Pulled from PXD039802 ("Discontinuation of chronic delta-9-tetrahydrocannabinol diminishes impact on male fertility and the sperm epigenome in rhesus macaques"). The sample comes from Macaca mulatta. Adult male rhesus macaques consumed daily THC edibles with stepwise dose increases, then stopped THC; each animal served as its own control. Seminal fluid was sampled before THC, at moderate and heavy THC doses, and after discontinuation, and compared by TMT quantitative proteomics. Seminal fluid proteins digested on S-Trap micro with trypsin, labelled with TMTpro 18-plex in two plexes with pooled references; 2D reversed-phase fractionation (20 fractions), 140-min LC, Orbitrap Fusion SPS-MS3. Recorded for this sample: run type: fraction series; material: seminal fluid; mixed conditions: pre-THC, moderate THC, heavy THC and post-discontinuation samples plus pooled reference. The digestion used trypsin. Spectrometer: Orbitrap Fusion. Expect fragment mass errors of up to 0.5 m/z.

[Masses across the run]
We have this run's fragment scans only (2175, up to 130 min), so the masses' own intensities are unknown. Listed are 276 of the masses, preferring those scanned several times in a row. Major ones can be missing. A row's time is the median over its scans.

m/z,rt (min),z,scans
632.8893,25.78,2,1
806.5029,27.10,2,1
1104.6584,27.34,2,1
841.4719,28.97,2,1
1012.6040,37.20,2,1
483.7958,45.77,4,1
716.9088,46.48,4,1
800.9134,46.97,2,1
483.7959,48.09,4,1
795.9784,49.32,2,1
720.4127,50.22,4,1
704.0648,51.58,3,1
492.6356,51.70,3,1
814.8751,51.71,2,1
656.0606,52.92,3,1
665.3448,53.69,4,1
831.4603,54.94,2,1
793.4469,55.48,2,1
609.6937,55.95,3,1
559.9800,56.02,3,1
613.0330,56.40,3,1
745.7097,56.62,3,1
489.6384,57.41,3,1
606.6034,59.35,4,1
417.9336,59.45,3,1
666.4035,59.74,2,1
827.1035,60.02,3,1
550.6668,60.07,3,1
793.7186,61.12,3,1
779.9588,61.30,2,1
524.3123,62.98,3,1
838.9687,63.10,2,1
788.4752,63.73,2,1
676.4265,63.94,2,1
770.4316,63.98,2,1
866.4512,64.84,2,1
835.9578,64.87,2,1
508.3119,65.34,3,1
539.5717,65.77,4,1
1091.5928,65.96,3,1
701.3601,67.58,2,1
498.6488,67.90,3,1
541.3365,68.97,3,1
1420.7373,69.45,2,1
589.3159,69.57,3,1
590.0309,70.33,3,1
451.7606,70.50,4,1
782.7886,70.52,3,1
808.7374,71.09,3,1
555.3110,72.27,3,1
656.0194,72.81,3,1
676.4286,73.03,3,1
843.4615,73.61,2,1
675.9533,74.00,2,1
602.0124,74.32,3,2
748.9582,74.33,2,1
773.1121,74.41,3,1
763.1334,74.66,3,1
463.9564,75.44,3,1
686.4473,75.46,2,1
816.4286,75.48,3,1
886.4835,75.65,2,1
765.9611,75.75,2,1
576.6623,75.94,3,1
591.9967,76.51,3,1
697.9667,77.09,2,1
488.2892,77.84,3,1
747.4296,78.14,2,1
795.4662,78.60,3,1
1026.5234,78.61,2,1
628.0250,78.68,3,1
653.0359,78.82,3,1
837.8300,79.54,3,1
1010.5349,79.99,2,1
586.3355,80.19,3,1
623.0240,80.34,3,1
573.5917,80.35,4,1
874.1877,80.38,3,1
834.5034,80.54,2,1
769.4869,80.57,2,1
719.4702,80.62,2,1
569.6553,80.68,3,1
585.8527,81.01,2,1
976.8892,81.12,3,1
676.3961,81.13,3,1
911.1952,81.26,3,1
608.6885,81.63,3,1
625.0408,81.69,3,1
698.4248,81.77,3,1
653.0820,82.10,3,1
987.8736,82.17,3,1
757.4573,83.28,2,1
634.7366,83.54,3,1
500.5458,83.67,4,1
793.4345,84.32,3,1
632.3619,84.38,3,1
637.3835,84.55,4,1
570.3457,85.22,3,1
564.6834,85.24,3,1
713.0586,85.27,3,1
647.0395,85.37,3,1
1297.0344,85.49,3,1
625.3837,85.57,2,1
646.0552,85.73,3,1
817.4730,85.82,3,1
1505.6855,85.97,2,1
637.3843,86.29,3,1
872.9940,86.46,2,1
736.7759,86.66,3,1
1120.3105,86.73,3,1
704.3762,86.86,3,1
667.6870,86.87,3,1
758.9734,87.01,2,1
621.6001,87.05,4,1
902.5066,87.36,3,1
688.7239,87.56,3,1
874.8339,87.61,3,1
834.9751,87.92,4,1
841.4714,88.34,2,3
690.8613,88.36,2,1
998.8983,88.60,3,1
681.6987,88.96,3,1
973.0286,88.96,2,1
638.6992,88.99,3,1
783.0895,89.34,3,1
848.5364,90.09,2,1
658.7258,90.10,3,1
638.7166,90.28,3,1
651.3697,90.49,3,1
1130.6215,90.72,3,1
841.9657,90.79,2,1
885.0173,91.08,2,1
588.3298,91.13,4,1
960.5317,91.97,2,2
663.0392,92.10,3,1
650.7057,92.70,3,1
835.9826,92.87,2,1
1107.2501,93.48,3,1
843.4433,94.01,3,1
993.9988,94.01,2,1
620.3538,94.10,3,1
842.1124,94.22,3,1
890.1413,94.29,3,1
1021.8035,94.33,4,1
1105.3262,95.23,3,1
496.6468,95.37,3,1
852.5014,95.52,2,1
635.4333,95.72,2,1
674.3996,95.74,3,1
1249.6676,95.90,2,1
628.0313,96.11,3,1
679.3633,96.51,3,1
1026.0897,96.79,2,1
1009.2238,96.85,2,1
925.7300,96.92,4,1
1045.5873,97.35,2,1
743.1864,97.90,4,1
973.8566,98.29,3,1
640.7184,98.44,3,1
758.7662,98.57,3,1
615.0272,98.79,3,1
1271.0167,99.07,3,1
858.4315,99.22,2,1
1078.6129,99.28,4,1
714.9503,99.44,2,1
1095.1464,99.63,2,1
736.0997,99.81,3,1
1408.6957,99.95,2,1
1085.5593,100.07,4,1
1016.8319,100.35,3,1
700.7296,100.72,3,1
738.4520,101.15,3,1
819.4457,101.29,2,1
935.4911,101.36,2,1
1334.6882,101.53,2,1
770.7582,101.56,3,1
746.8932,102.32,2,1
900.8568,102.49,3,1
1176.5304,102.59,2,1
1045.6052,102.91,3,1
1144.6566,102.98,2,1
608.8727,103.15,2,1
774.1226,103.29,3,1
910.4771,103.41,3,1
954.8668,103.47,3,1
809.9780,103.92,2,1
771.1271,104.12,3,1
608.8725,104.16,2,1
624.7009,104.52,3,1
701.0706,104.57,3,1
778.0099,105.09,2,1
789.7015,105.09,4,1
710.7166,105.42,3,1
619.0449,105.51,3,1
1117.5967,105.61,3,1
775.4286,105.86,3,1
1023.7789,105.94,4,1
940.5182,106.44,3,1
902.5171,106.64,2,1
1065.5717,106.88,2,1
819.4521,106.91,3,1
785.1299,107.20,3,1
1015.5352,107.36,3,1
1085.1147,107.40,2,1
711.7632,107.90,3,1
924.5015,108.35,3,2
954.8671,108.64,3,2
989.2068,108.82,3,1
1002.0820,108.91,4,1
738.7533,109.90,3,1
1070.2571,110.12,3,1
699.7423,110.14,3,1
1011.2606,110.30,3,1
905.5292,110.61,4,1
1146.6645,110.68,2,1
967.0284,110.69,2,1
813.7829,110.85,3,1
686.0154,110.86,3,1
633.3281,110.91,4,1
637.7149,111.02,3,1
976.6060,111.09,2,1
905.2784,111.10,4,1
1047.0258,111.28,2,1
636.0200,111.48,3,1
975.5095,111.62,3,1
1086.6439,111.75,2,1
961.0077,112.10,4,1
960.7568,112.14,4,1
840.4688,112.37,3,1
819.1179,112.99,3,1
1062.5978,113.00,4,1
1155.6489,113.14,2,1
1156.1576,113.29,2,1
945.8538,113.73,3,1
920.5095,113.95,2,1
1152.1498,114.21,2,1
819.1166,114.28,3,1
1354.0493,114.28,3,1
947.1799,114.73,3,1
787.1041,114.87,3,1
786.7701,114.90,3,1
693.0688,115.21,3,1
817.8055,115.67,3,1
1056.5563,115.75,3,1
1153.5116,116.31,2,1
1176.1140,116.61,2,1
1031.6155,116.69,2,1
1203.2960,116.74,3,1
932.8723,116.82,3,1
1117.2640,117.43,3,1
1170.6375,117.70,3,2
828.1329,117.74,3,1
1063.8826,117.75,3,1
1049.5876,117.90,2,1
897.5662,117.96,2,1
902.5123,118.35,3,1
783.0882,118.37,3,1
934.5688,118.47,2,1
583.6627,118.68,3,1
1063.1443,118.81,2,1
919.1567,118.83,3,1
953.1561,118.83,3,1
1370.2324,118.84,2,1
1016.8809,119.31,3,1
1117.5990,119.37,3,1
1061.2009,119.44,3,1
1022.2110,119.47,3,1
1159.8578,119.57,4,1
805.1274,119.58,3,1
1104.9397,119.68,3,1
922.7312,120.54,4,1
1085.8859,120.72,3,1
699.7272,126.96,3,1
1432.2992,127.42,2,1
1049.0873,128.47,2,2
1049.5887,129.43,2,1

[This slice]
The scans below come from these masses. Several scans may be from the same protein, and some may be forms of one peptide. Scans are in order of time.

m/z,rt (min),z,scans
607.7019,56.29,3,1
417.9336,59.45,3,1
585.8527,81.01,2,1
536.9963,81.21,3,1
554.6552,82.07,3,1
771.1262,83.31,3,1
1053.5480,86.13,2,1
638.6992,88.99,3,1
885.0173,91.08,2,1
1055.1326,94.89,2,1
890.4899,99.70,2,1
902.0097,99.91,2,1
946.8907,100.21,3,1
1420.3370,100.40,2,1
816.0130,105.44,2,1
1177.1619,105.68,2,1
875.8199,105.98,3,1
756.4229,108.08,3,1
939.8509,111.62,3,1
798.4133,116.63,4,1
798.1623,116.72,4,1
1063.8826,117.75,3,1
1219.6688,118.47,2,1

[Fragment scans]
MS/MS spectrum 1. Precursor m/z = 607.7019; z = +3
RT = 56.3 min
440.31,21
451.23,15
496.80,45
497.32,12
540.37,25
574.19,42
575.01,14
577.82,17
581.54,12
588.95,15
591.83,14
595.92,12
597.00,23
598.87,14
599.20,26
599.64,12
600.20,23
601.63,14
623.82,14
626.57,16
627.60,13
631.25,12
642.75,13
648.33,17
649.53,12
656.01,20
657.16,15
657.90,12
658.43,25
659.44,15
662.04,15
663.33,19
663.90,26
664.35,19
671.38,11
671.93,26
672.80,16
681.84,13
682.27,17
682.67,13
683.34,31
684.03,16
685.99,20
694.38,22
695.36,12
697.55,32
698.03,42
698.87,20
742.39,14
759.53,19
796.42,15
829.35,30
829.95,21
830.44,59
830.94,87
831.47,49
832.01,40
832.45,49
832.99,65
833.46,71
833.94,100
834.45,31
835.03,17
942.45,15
Annotated peaks: 451.23 [y1], 742.39 [y3], 829.35 [y4], 942.45 [y5], 496.80 [b4²⁺], 540.37 [b5²⁺], 685.99 [b7²⁺]
Interpretation: [TMTpro]-K[TMTpro]AALSMC[Carbamidomethyl]K[TMTpro]
Confidence: 90%
Other contenders: nothing close

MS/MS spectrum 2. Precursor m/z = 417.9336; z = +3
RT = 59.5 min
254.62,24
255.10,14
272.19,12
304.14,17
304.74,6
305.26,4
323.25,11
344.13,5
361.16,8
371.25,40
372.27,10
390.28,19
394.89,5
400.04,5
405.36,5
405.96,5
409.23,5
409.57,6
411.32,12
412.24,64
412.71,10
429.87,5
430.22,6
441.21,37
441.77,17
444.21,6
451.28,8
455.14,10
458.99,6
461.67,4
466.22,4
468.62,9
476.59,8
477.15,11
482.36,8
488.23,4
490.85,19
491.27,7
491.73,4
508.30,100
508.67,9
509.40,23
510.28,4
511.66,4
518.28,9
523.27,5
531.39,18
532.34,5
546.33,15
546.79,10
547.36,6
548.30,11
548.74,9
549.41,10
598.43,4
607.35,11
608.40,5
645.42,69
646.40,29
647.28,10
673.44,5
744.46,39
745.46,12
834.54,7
Annotated peaks: 272.19 [y2], 371.25 [y3], 508.30 [y4], 254.62 [y4²⁺], 607.35 [y5], 304.14 [y5²⁺], 361.16 [y6²⁺], 834.54 [y7], 531.39 [b2], 645.42 [b3], 744.46 [b4], 441.21 [b5²⁺], 490.85 [b6²⁺], 390.28 [a1], 412.24 [parent-H2O³⁺], 372.27 [y3 13C], 532.34 [b2 13C], 608.40 [y5 13C], 646.40 [b3 13C], 745.46 [b4 13C]
Interpretation: [TMTpro]-ILNVHVPR
Confidence: 99%
Other contenders: nothing close

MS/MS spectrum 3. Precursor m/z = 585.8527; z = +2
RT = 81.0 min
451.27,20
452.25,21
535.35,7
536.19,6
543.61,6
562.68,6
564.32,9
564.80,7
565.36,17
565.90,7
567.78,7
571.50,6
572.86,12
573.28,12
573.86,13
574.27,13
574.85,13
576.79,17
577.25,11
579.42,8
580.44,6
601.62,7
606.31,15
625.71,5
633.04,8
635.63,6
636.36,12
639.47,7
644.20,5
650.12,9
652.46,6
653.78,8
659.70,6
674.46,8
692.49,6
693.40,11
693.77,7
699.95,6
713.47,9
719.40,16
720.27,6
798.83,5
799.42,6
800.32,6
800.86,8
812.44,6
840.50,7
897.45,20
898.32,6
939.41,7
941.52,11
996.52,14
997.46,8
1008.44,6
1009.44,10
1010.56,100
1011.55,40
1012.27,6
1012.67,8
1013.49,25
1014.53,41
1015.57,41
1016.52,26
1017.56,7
Annotated peaks: 535.35 [y5], 606.31 [y6], 719.40 [y7], 452.25 [b1], 565.36 [b2], 636.36 [b3], 693.40 [b4], 840.50 [b5], 897.45 [b6], 996.52 [b7], 812.44 [a5], 576.79 [parent-H2O²⁺], 720.27 [y7 13C], 898.32 [b6 13C], 997.46 [b7 13C]
Interpretation: [TMTpro]-FIAGFGVR
Confidence: 99%
Other contenders: nothing close

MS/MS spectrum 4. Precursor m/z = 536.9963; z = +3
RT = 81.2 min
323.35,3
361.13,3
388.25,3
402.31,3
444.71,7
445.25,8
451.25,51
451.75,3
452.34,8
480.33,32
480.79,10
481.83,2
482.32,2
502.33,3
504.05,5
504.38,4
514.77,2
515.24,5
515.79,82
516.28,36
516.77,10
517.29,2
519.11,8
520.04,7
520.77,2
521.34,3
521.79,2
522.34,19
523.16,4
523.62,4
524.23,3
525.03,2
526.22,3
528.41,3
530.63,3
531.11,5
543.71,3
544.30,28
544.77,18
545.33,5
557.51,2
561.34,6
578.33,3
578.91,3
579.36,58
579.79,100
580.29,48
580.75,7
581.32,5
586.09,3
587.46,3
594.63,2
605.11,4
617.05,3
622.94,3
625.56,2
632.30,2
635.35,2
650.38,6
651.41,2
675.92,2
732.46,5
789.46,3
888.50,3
Annotated peaks: 451.25 [y1], 522.34 [y2], 579.36 [y3], 650.38 [y4], 789.46 [b4], 888.50 [b5], 480.33 [b6²⁺], 515.79 [b7²⁺], 544.30 [b8²⁺], 579.79 [b9²⁺], 523.16 [y2 13C], 651.41 [y4 13C]
Interpretation: [TMTpro]-LNWAVAAGAK[TMTpro]
Confidence: 99%
Other contenders: nothing close

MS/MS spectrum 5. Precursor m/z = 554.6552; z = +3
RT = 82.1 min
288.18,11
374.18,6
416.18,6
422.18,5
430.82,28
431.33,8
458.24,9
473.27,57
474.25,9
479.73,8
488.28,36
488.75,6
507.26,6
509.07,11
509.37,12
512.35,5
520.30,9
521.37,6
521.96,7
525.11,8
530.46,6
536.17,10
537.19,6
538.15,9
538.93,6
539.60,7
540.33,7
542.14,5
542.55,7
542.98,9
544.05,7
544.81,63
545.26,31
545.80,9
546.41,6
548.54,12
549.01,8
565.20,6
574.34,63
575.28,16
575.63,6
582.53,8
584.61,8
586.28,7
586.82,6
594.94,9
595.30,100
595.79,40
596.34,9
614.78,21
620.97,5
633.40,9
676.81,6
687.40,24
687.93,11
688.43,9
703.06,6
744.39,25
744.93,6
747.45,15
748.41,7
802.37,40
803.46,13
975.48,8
Annotated peaks: 288.18 [y2], 416.18 [y3], 473.27 [y4], 574.34 [y5], 687.40 [y6], 802.37 [y7], 458.24 [y8²⁺], 520.30 [b3], 633.40 [b4], 747.45 [b5], 430.82 [b6²⁺], 975.48 [b7], 488.28 [b7²⁺], 544.81 [b8²⁺], 595.30 [b9²⁺], 687.93 [b11²⁺], 744.39 [b12²⁺], 586.28 [b9-H2O²⁺], 474.25 [y4 13C], 575.28 [y5 13C], 748.41 [b5 13C], 803.46 [y7 13C]
Interpretation: [TMTpro]-SGALNLDITGQLR
Confidence: 99%
Other contenders: nothing close

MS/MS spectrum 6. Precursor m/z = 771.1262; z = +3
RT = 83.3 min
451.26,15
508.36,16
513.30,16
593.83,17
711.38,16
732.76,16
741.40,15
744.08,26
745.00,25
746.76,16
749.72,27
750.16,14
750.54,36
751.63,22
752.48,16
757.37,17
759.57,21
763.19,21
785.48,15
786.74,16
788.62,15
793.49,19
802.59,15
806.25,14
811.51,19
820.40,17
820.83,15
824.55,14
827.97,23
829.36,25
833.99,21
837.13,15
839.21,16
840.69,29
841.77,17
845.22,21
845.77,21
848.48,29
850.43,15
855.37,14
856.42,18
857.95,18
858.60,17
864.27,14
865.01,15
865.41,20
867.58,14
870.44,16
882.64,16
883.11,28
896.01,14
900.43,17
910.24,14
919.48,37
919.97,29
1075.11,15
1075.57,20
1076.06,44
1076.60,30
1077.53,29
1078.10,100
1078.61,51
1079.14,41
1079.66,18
Annotated peaks: 513.30 [y4], 593.83 [y8²⁺]
Interpretation: [TMTpro]-AALSYVSEIGK[TMTpro]APLQR
Confidence: 90%
Other contenders: nothing close

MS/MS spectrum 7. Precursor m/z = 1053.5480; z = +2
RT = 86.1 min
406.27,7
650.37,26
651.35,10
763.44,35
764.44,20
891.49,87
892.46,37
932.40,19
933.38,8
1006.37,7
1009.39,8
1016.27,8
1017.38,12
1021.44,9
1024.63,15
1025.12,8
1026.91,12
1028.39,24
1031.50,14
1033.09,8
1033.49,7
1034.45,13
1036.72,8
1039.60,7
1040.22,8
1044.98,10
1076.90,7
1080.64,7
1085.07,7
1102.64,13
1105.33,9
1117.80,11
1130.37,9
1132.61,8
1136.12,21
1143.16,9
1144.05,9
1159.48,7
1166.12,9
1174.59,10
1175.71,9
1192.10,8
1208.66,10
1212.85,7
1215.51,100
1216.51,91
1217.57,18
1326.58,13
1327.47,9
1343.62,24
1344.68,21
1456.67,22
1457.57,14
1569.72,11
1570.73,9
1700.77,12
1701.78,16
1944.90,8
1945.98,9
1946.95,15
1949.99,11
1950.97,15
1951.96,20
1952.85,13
Annotated peaks: 932.40 [y8], 1215.51 [y11], 1343.62 [y12], 1456.67 [y13], 1569.72 [y14], 1700.77 [y15], 406.27 [b1], 650.37 [b3], 763.44 [b4], 891.49 [b5], 1174.59 [b8], 1326.58 [y12-NH3], 651.35 [b3 13C], 764.44 [b4 13C], 892.46 [b5 13C], 933.38 [y8 13C], 1175.71 [b8 13C], 1216.51 [y11 13C], 1327.47 [y12-NH3 13C], 1344.68 [y12 13C], 1457.57 [y13 13C], 1570.73 [y14 13C], 1701.78 [y15 13C]
Interpretation: [TMTpro]-TMLLQPGESLGSYSYR
Confidence: 90%
Other contenders: nothing close

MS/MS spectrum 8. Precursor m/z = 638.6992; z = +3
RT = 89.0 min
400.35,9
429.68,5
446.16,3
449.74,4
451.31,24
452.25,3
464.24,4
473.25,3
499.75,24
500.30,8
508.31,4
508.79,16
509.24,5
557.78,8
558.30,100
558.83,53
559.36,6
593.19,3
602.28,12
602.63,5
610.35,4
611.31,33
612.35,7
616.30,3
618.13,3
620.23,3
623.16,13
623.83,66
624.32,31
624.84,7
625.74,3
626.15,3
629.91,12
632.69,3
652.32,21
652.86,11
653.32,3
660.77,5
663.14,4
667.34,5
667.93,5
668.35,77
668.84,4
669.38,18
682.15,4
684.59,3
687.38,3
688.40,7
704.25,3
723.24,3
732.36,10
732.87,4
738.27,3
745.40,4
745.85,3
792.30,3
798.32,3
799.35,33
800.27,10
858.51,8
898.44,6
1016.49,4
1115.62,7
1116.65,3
Annotated peaks: -
Interpretation: no reliable match

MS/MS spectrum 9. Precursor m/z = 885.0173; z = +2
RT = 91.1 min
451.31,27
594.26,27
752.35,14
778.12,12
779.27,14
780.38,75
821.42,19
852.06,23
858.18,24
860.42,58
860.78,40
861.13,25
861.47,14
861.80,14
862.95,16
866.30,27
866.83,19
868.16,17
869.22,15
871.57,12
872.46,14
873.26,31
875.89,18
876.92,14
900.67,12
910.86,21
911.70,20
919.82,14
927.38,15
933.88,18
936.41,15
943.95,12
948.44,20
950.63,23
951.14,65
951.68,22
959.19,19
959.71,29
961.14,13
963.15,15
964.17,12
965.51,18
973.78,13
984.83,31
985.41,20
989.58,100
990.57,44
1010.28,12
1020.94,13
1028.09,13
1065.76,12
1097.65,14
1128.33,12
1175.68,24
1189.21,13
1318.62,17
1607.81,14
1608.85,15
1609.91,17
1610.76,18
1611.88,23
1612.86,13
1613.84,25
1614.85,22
Annotated peaks: 451.31 [y1], 989.58 [y6], 1175.68 [y7], 594.26 [b3], 780.38 [b4], 1318.62 [b9], 752.35 [a4], 875.89 [parent-H2O²⁺]
Interpretation: [TMTpro]-TGMWPINTLK[TMTpro]
Confidence: 50%
Other contenders: nothing close

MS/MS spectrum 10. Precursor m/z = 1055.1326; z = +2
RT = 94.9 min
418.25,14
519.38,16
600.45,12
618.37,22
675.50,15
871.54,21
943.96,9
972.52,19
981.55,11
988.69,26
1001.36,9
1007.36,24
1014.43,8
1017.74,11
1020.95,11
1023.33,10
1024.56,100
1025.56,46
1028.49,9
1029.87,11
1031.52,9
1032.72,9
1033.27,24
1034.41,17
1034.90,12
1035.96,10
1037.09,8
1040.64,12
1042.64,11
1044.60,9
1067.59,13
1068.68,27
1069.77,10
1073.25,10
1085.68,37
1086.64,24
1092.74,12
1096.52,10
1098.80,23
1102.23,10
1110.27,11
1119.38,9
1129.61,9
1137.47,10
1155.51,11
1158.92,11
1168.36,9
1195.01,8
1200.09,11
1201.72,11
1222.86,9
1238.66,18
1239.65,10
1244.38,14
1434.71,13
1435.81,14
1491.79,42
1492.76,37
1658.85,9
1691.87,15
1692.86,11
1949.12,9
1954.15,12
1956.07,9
Annotated peaks: 1024.56 [y6], 1238.66 [y8], 1434.71 [y10], 1491.79 [y11], 1691.87 [y13], 418.25 [b1], 519.38 [b2], 618.37 [b3], 675.50 [b4], 871.54 [b6], 972.52 [b7], 1085.68 [b8], 1658.85 [b13], 600.45 [b3-H2O], 1067.59 [b8-H2O], 1025.56 [y6 13C], 1086.64 [b8 13C], 1239.65 [y8 13C], 1435.81 [y10 13C], 1492.76 [y11 13C], 1692.86 [y13 13C]
Interpretation: [TMTpro]-LTVGPVTLPSNFQK[TMTpro]
Confidence: 99%
Other contenders: nothing close

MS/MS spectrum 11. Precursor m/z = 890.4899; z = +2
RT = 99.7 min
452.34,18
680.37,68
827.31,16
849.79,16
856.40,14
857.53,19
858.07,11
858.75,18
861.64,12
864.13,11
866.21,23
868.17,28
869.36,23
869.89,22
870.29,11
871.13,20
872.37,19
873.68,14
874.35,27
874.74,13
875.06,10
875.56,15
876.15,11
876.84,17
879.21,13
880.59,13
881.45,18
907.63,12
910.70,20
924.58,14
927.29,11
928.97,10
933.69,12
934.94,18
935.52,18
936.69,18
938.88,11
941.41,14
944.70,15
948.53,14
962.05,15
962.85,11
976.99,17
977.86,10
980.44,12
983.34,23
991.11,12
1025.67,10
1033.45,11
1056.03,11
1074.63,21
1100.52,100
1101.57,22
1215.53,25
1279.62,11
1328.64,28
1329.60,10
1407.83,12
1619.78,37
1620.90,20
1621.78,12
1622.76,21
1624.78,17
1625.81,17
Annotated peaks: 827.31 [y8], 1100.52 [y10], 1215.53 [y11], 1328.64 [y12], 452.34 [b1], 680.37 [b3], 1279.62 [b9], 1407.83 [b10], 935.52 [b5-H2O], 881.45 [parent-H2O²⁺], 1101.57 [y10 13C], 1329.60 [y12 13C]
Interpretation: [TMTpro]-FLDWSGGVLQPTR
Confidence: 99%
Other contenders: nothing close

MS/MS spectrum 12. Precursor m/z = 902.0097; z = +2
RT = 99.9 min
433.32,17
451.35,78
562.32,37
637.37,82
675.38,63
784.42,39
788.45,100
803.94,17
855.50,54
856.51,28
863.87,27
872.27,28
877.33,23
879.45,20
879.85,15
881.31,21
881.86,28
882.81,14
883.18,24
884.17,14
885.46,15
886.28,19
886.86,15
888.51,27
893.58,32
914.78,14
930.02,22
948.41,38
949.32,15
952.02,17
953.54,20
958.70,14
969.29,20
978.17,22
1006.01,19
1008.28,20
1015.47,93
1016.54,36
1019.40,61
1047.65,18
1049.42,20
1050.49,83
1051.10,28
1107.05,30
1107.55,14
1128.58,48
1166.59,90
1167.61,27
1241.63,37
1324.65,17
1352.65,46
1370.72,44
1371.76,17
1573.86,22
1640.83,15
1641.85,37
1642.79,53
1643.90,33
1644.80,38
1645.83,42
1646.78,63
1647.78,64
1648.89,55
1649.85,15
Annotated peaks: 451.35 [y1], 637.37 [y2], 784.42 [y3], 855.50 [y4], 1015.47 [y5], 1128.58 [y6], 1241.63 [y7], 1370.72 [y8], 562.32 [b2], 675.38 [b3], 788.45 [b4], 948.41 [b5], 1019.40 [b6], 1166.59 [b7], 1352.65 [b8], 1324.65 [a8], 433.32 [b1 or y1-H2O], 856.51 [y4 13C], 949.32 [b5 13C], 1016.54 [y5 13C], 1167.61 [b7 13C], 1371.76 [y8 13C]
Interpretation: [TMTpro]-QELIC[Carbamidomethyl]AFWK[TMTpro]
Confidence: 99%
Other contenders: nothing close

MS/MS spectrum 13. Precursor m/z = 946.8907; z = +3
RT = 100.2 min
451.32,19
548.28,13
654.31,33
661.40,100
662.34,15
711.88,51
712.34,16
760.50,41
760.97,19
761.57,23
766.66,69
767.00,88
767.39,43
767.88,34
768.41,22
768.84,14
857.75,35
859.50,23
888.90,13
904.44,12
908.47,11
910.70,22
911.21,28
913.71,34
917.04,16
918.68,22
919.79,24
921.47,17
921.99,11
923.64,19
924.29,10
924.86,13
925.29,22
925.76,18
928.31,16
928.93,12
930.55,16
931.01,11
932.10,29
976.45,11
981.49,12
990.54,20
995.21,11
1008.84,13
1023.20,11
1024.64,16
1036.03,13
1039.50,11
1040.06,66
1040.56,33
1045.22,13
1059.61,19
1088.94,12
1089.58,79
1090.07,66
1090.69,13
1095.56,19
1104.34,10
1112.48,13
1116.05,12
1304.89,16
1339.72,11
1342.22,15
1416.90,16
Annotated peaks: 451.32 [y1], 661.40 [y3], 760.50 [y4], 859.50 [y5], 1059.61 [y7], 1416.90 [y10], 766.66 [y11²⁺], 1088.94 [y14²⁺], 1095.56 [b4], 654.31 [b6²⁺], 711.88 [b7²⁺], 990.54 [b12²⁺], 1040.06 [b13²⁺], 1089.58 [b14²⁺], 981.49 [b12-H2O²⁺], 548.28 [b4²⁺ or b2-H2O], 662.34 [y3 13C]
Interpretation: [TMTpro]-TC[Carbamidomethyl]PK[TMTpro]PDDLPFSIVVPLK[TMTpro]
Confidence: 99%
Other contenders: nothing close

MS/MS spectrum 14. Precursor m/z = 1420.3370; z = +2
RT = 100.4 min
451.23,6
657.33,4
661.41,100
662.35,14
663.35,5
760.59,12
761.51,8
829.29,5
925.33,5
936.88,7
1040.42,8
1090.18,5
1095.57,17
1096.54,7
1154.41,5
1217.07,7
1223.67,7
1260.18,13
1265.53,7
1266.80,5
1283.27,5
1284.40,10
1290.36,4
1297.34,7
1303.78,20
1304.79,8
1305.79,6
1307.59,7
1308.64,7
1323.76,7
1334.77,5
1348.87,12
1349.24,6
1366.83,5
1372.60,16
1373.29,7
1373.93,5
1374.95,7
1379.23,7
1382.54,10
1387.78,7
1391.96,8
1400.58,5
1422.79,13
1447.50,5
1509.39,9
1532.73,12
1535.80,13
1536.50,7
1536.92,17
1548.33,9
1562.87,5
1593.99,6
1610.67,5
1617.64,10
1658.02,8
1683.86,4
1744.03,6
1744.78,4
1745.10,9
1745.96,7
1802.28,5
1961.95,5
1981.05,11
Annotated peaks: 451.23 [y1], 661.41 [y3], 760.59 [y4], 1303.78 [y9], 1744.03 [y13], 663.35 [b3], 1095.57 [b4], 1307.59 [b6], 1422.79 [b7], 1535.80 [b8], 1961.95 [b12-H2O], 662.35 [y3 13C], 1096.54 [b4 13C], 1304.79 [y9 13C], 1308.64 [b6 13C]
Interpretation: [TMTpro]-TC[Carbamidomethyl]PK[TMTpro]PDDLPFSIVVPLK[TMTpro] via the M+1 peak
Confidence: 99%
Other contenders: nothing close

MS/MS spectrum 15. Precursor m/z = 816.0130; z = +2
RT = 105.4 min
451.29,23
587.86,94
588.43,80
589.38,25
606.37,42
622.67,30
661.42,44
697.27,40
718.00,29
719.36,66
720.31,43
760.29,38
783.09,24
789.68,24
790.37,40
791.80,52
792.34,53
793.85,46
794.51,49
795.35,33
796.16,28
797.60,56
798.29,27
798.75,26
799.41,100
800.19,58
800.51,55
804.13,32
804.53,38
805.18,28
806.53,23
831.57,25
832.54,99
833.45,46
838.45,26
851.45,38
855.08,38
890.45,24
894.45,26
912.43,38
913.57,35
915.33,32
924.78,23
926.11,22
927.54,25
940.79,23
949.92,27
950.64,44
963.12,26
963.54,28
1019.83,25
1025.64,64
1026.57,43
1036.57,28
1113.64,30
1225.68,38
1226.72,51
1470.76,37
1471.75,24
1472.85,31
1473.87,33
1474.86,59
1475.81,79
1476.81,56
Annotated peaks: 589.38 [y5], 799.41 [y7], 912.43 [y8], 1025.64 [y9], 1225.68 [y11], 606.37 [b3], 719.36 [b4], 832.54 [b5], 1113.64 [b8], 588.43 [b3-H2O], 804.53 [a5], 833.45 [b5 13C], 1026.57 [y9 13C]
Interpretation: [TMTpro]-TTVILPLAPFVR
Confidence: 99%
Other contenders: nothing close

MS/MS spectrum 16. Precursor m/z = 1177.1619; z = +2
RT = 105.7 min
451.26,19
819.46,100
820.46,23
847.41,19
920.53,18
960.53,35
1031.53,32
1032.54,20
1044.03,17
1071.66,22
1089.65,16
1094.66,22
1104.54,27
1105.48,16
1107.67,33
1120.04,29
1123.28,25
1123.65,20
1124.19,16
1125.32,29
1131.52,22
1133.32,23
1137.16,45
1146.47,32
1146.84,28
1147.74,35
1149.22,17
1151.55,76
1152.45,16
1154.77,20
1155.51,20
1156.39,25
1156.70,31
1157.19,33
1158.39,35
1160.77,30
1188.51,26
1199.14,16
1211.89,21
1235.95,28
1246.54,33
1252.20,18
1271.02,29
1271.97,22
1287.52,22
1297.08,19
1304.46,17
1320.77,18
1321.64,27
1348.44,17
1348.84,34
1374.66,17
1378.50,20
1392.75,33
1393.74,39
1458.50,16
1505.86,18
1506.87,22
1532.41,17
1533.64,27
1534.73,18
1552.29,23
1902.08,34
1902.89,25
Annotated peaks: 451.26 [y1], 819.46 [y5], 920.53 [y6], 1321.64 [y10], 1392.75 [y11], 1505.86 [y12], 847.41 [b4], 960.53 [b5], 1031.53 [b6], 1246.54 [b9], 1533.64 [b11], 1902.08 [b15], 1089.65 [y7-NH3], 1374.66 [y11-H2O], 1071.66 [b7-NH3], 820.46 [y5 13C], 1032.54 [b6 13C], 1534.73 [b11 13C], 1902.89 [b15 13C]
Interpretation: [TMTpro]-NLEWIAGGTWTPSALK[TMTpro] via the M+1 peak
Confidence: 75%
Other contenders: nothing close

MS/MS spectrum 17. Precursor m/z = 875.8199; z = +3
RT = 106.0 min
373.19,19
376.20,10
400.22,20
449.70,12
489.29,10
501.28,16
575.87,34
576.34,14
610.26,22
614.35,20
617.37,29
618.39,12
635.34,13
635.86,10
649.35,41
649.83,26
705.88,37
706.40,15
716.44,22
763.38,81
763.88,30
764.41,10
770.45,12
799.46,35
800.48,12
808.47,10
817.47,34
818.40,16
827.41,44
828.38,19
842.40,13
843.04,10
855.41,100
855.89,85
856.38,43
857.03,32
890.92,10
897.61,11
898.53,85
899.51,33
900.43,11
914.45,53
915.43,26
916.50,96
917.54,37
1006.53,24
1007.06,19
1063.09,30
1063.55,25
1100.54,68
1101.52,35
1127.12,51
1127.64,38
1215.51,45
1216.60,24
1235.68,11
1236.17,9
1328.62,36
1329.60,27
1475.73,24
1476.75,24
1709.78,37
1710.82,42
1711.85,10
Compared with scan 11, the neutral mass is about 845.47 Da heavier. Shared peaks include that scan's y8, y10, y11 and y12.
Annotated peaks: 373.19 [y3], 501.28 [y4], 614.35 [y5], 770.45 [y7], 827.41 [y8], 914.45 [y9], 1100.54 [y10], 1215.51 [y11], 1328.62 [y12], 1475.73 [y13], 1709.78 [y15], 855.41 [y15²⁺], 376.20 [b1], 489.29 [b2], 617.37 [b3], 716.44 [b4], 817.47 [b5], 916.50 [b6], 575.87 [b8²⁺], 649.35 [b9²⁺], 705.88 [b10²⁺], 763.38 [b11²⁺], 1006.53 [b16²⁺], 1063.09 [b17²⁺], 1127.12 [b18²⁺], 799.46 [b5-H2O], 898.53 [b6-H2O], 890.92 [b13-H2O²⁺], 618.39 [b3 13C], 800.48 [b5-H2O 13C], 818.40 [b5 13C], 828.38 [y8 13C], 899.51 [b6-H2O 13C], 915.43 [y9 13C], 917.54 [b6 13C], 1101.52 [y10 13C], 1216.60 [y11 13C], 1329.60 [y12 13C], 1476.75 [y13 13C], 1710.82 [y15 13C]
Interpretation: [TMTpro]-ALQVTVPHFLDWSGGVLQPTR
Confidence: 99%
Other contenders: nothing close

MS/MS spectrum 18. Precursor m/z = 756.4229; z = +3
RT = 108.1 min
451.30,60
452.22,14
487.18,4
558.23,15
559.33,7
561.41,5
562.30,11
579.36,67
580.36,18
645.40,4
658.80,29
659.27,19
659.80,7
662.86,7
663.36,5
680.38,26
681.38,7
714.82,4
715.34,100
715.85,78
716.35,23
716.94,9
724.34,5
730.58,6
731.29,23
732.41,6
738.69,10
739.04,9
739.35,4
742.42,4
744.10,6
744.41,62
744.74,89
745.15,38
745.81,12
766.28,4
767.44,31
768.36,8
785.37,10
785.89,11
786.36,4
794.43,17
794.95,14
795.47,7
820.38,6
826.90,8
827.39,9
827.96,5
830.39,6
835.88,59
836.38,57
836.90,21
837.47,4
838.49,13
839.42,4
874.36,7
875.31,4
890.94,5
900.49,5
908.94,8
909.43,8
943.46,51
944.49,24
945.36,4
Annotated peaks: 451.30 [y1], 579.36 [y2], 680.38 [y3], 767.44 [y4], 838.49 [y5], 662.86 [y9²⁺], 830.39 [b4], 943.46 [b5], 658.80 [b8²⁺], 715.34 [b9²⁺], 794.43 [b11²⁺], 908.94 [b13²⁺], 562.30 [y2-NH3], 785.37 [b11-H2O²⁺], 835.88 [b12-H2O²⁺], 452.22 [y1 13C], 580.36 [y2 13C], 681.38 [y3 13C], 768.36 [y4 13C], 839.42 [y5 13C], 944.49 [b5 13C]
Interpretation: [TMTpro]-TYNFLPEFLASTQK[TMTpro]
Confidence: 99%
Other contenders: nothing close

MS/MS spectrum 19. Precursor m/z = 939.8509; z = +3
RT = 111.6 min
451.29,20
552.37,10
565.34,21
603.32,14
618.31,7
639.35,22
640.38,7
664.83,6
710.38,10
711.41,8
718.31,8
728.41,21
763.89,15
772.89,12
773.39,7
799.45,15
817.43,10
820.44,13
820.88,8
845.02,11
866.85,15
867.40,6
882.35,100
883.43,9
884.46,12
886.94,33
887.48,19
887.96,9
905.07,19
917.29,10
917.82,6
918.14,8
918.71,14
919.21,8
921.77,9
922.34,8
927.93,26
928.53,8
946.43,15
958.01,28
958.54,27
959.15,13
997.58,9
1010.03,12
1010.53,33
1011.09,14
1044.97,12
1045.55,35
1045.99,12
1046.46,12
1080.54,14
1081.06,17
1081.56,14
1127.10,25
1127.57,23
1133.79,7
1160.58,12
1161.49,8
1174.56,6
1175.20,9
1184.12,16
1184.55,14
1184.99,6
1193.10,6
Annotated peaks: 451.29 [y1], 565.34 [y2], 728.41 [y3], 799.45 [y4], 946.43 [y5], 1045.55 [y6], 1160.58 [y7], 718.31 [b3], 928.53 [b5], 664.83 [b9²⁺], 772.89 [b11²⁺], 886.94 [b13²⁺], 1010.53 [b15²⁺], 1127.10 [b17²⁺], 1184.12 [b18²⁺], 710.38 [y3-H2O], 997.58 [b6-H2O], 763.89 [b11-H2O²⁺], 820.44 [b12-H2O²⁺], 1175.20 [b18-H2O²⁺], 1161.49 [y7 13C]
Interpretation: [TMTpro]-HYLPLSSILDTLDVM[Oxidation]AYNK[TMTpro]
Confidence: 99%
Other contenders: nothing close

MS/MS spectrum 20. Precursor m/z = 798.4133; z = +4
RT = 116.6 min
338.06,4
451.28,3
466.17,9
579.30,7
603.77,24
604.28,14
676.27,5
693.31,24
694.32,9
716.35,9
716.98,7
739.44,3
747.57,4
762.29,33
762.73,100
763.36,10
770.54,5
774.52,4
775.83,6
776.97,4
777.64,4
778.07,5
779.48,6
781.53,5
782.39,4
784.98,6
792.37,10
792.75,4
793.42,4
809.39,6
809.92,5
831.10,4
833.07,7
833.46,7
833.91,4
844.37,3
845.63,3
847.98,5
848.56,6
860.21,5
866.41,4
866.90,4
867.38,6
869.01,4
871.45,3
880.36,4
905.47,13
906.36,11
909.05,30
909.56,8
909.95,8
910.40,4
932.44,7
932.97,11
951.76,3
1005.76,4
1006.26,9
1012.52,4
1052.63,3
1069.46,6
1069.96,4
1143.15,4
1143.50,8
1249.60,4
Annotated peaks: 338.06 [y2], 466.17 [y3], 579.30 [y4], 693.31 [y5], 792.37 [y6], 905.47 [y7], 1052.63 [y8], 739.44 [b4], 603.77 [b8²⁺], 716.35 [b10²⁺], 809.39 [b11²⁺], 866.90 [b12²⁺], 932.44 [b13²⁺], 1012.52 [b14²⁺], 1069.46 [b15²⁺], 1143.15 [b16²⁺], 676.27 [y5-NH3], 694.32 [y5 13C]
Interpretation: [TMTpro]-ALHIPEQLPQWDMC[Carbamidomethyl]NFLVNLQYR via the M+1 peak
Confidence: 90%
Other contenders: [TMTpro]-ALHIPEQLPQWDMC[Carbamidomethyl]N[Deamidated]FLVNLQYR (5%)

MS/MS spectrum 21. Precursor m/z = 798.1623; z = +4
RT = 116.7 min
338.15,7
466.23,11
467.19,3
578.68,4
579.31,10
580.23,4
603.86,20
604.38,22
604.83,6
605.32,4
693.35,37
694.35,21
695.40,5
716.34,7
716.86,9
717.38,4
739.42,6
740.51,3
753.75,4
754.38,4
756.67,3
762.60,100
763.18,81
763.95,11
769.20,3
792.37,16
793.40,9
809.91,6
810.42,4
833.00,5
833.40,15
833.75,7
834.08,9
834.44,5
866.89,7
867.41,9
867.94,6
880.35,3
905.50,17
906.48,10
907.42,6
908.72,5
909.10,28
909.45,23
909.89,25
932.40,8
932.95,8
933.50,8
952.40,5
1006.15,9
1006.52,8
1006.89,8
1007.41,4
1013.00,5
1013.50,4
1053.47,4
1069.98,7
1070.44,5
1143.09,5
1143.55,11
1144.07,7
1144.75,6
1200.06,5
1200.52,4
Annotated peaks: 338.15 [y2], 466.23 [y3], 579.31 [y4], 693.35 [y5], 792.37 [y6], 905.50 [y7], 739.42 [b4], 603.86 [b8²⁺], 716.86 [b10²⁺], 867.41 [b12²⁺], 932.40 [b13²⁺], 1143.55 [b16²⁺], 467.19 [y3 13C], 580.23 [y4 13C], 694.35 [y5 13C], 740.51 [b4 13C], 793.40 [y6 13C], 906.48 [y7 13C]
Interpretation: [TMTpro]-ALHIPEQLPQWDMC[Carbamidomethyl]NFLVNLQYR
Confidence: 99%
Other contenders: nothing close

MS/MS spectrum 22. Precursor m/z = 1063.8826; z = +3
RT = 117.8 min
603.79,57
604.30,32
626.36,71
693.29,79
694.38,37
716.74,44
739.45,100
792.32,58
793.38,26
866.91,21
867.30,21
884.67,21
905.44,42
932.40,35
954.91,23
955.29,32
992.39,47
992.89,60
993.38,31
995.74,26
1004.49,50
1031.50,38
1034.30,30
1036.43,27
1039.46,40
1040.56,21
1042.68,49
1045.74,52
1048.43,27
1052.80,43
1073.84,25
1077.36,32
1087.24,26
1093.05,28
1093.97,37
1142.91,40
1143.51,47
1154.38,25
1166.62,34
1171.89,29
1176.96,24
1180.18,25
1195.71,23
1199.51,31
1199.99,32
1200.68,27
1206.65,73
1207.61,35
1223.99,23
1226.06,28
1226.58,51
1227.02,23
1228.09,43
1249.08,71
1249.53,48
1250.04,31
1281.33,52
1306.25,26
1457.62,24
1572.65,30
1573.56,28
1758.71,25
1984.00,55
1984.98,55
The same neutral mass as scan 21, at another charge. Recurring here: scan 21's b4, b8²⁺, b12²⁺, b13²⁺, b16²⁺, y5, y6 and y7.
Annotated peaks: 693.29 [y5], 792.32 [y6], 905.44 [y7], 1166.62 [y9], 1457.62 [y11], 1572.65 [y12], 1758.71 [y13], 1984.00 [y15], 992.89 [y15²⁺], 1226.58 [y19²⁺], 626.36 [b3], 739.45 [b4], 1206.65 [b8], 603.79 [b8²⁺], 866.91 [b12²⁺], 932.40 [b13²⁺], 1143.51 [b16²⁺], 1199.99 [b17²⁺], 1249.08 [b18²⁺], 1306.25 [b19²⁺], 694.38 [y5 13C], 793.38 [y6 13C], 1207.61 [b8 13C], 1573.56 [y12 13C], 1984.98 [y15 13C]
Interpretation: [TMTpro]-ALHIPEQLPQWDMC[Carbamidomethyl]NFLVNLQYR
Confidence: 99%
Other contenders: nothing close

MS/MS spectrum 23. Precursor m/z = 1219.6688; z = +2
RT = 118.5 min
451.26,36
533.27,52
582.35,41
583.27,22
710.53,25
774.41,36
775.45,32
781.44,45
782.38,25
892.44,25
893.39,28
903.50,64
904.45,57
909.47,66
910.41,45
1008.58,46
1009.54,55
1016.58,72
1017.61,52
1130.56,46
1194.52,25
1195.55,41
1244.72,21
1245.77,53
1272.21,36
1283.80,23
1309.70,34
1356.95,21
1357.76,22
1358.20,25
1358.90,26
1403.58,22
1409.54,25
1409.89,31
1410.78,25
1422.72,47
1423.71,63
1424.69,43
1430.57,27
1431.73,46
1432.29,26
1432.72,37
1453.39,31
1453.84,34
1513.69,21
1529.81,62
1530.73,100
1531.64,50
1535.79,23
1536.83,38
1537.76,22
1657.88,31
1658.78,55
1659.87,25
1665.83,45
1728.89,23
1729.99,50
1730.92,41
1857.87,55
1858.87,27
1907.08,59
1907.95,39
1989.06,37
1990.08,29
Annotated peaks: 451.26 [y1], 582.35 [y2], 710.53 [y3], 781.44 [y4], 909.47 [y5], 1008.58 [y6], 1194.52 [y7], 1422.72 [y9], 1535.79 [y10], 533.27 [b2], 774.41 [b4], 903.50 [b5], 1016.58 [b6], 1130.56 [b7], 1244.72 [b8], 1529.81 [b10], 1657.88 [b11], 1728.89 [b12], 892.44 [y5-NH3], 782.38 [y4 13C], 910.41 [y5 13C], 1017.61 [b6 13C]
Interpretation: [TMTpro]-LDLQEINNWVQAQMK[TMTpro]
Confidence: 99%
Other contenders: nothing close

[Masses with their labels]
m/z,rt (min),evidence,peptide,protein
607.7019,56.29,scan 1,[TMTpro]-K[TMTpro]AALSMC[Carbamidomethyl]K[TMTpro],PTGDS
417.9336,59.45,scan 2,[TMTpro]-ILNVHVPR,BPIFB2
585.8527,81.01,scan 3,[TMTpro]-FIAGFGVR,BPIFB2
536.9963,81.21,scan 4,[TMTpro]-LNWAVAAGAK[TMTpro],ADGRE5
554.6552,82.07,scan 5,[TMTpro]-SGALNLDITGQLR,BPIFB2
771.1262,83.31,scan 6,[TMTpro]-AALSYVSEIGK[TMTpro]APLQR,BPIFB2
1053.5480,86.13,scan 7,[TMTpro]-TMLLQPGESLGSYSYR,PTGDS
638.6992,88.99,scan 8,unknown,-
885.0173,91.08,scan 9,[TMTpro]-TGMWPINTLK[TMTpro] (only a guess),"APOH, if the peptide is right"
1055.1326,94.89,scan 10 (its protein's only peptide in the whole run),[TMTpro]-LTVGPVTLPSNFQK[TMTpro],PGAP6 (rests on one peptide)
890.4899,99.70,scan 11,[TMTpro]-FLDWSGGVLQPTR,BPIFB2
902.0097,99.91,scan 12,[TMTpro]-QELIC[Carbamidomethyl]AFWK[TMTpro],ADGRE5
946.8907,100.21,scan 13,[TMTpro]-TC[Carbamidomethyl]PK[TMTpro]PDDLPFSIVVPLK[TMTpro],APOH
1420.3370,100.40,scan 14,[TMTpro]-TC[Carbamidomethyl]PK[TMTpro]PDDLPFSIVVPLK[TMTpro] via the M+1 peak,APOH
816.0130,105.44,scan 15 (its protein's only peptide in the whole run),[TMTpro]-TTVILPLAPFVR,Neural cell adhesion molecule L1-like protein (G7MKV5) (rests on one peptide)
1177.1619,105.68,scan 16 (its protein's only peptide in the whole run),[TMTpro]-NLEWIAGGTWTPSALK[TMTpro] via the M+1 peak (uncertain),"COL6A2, if the peptide is right (rests on one peptide)"
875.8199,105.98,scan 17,[TMTpro]-ALQVTVPHFLDWSGGVLQPTR,BPIFB2
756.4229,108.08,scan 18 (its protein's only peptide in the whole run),[TMTpro]-TYNFLPEFLASTQK[TMTpro],SERPINB1 (rests on one peptide)
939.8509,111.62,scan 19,[TMTpro]-HYLPLSSILDTLDVM[Oxidation]AYNK[TMTpro],HEXA
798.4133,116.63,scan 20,[TMTpro]-ALHIPEQLPQWDMC[Carbamidomethyl]NFLVNLQYR via the M+1 peak,CTSA
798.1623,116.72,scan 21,[TMTpro]-ALHIPEQLPQWDMC[Carbamidomethyl]NFLVNLQYR,CTSA
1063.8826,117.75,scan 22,[TMTpro]-ALHIPEQLPQWDMC[Carbamidomethyl]NFLVNLQYR,CTSA
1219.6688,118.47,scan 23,[TMTpro]-LDLQEINNWVQAQMK[TMTpro],SERPINF1

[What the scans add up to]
- Scans 1 and 7: 2 peptides of Prostaglandin-H2 D-isomerase (PTGDS, F7EEW0). These scans cover residues 59-66 and 93-108 of its 190 residues.
- Scans 2, 3, 5, 6, 11 and 17: 6 peptides of BPI fold containing family B member 2 (BPIFB2, A0A5F7Z812). These scans cover residues 32-68, 71-78, 83-90 and 274-286 of its 458 residues.
- Scans 4 and 12: 2 peptides of Adhesion G protein-coupled receptor E5 (ADGRE5, A0A5F8AM25). These scans cover residues 569-578 and 678-686 of its 1130 residues.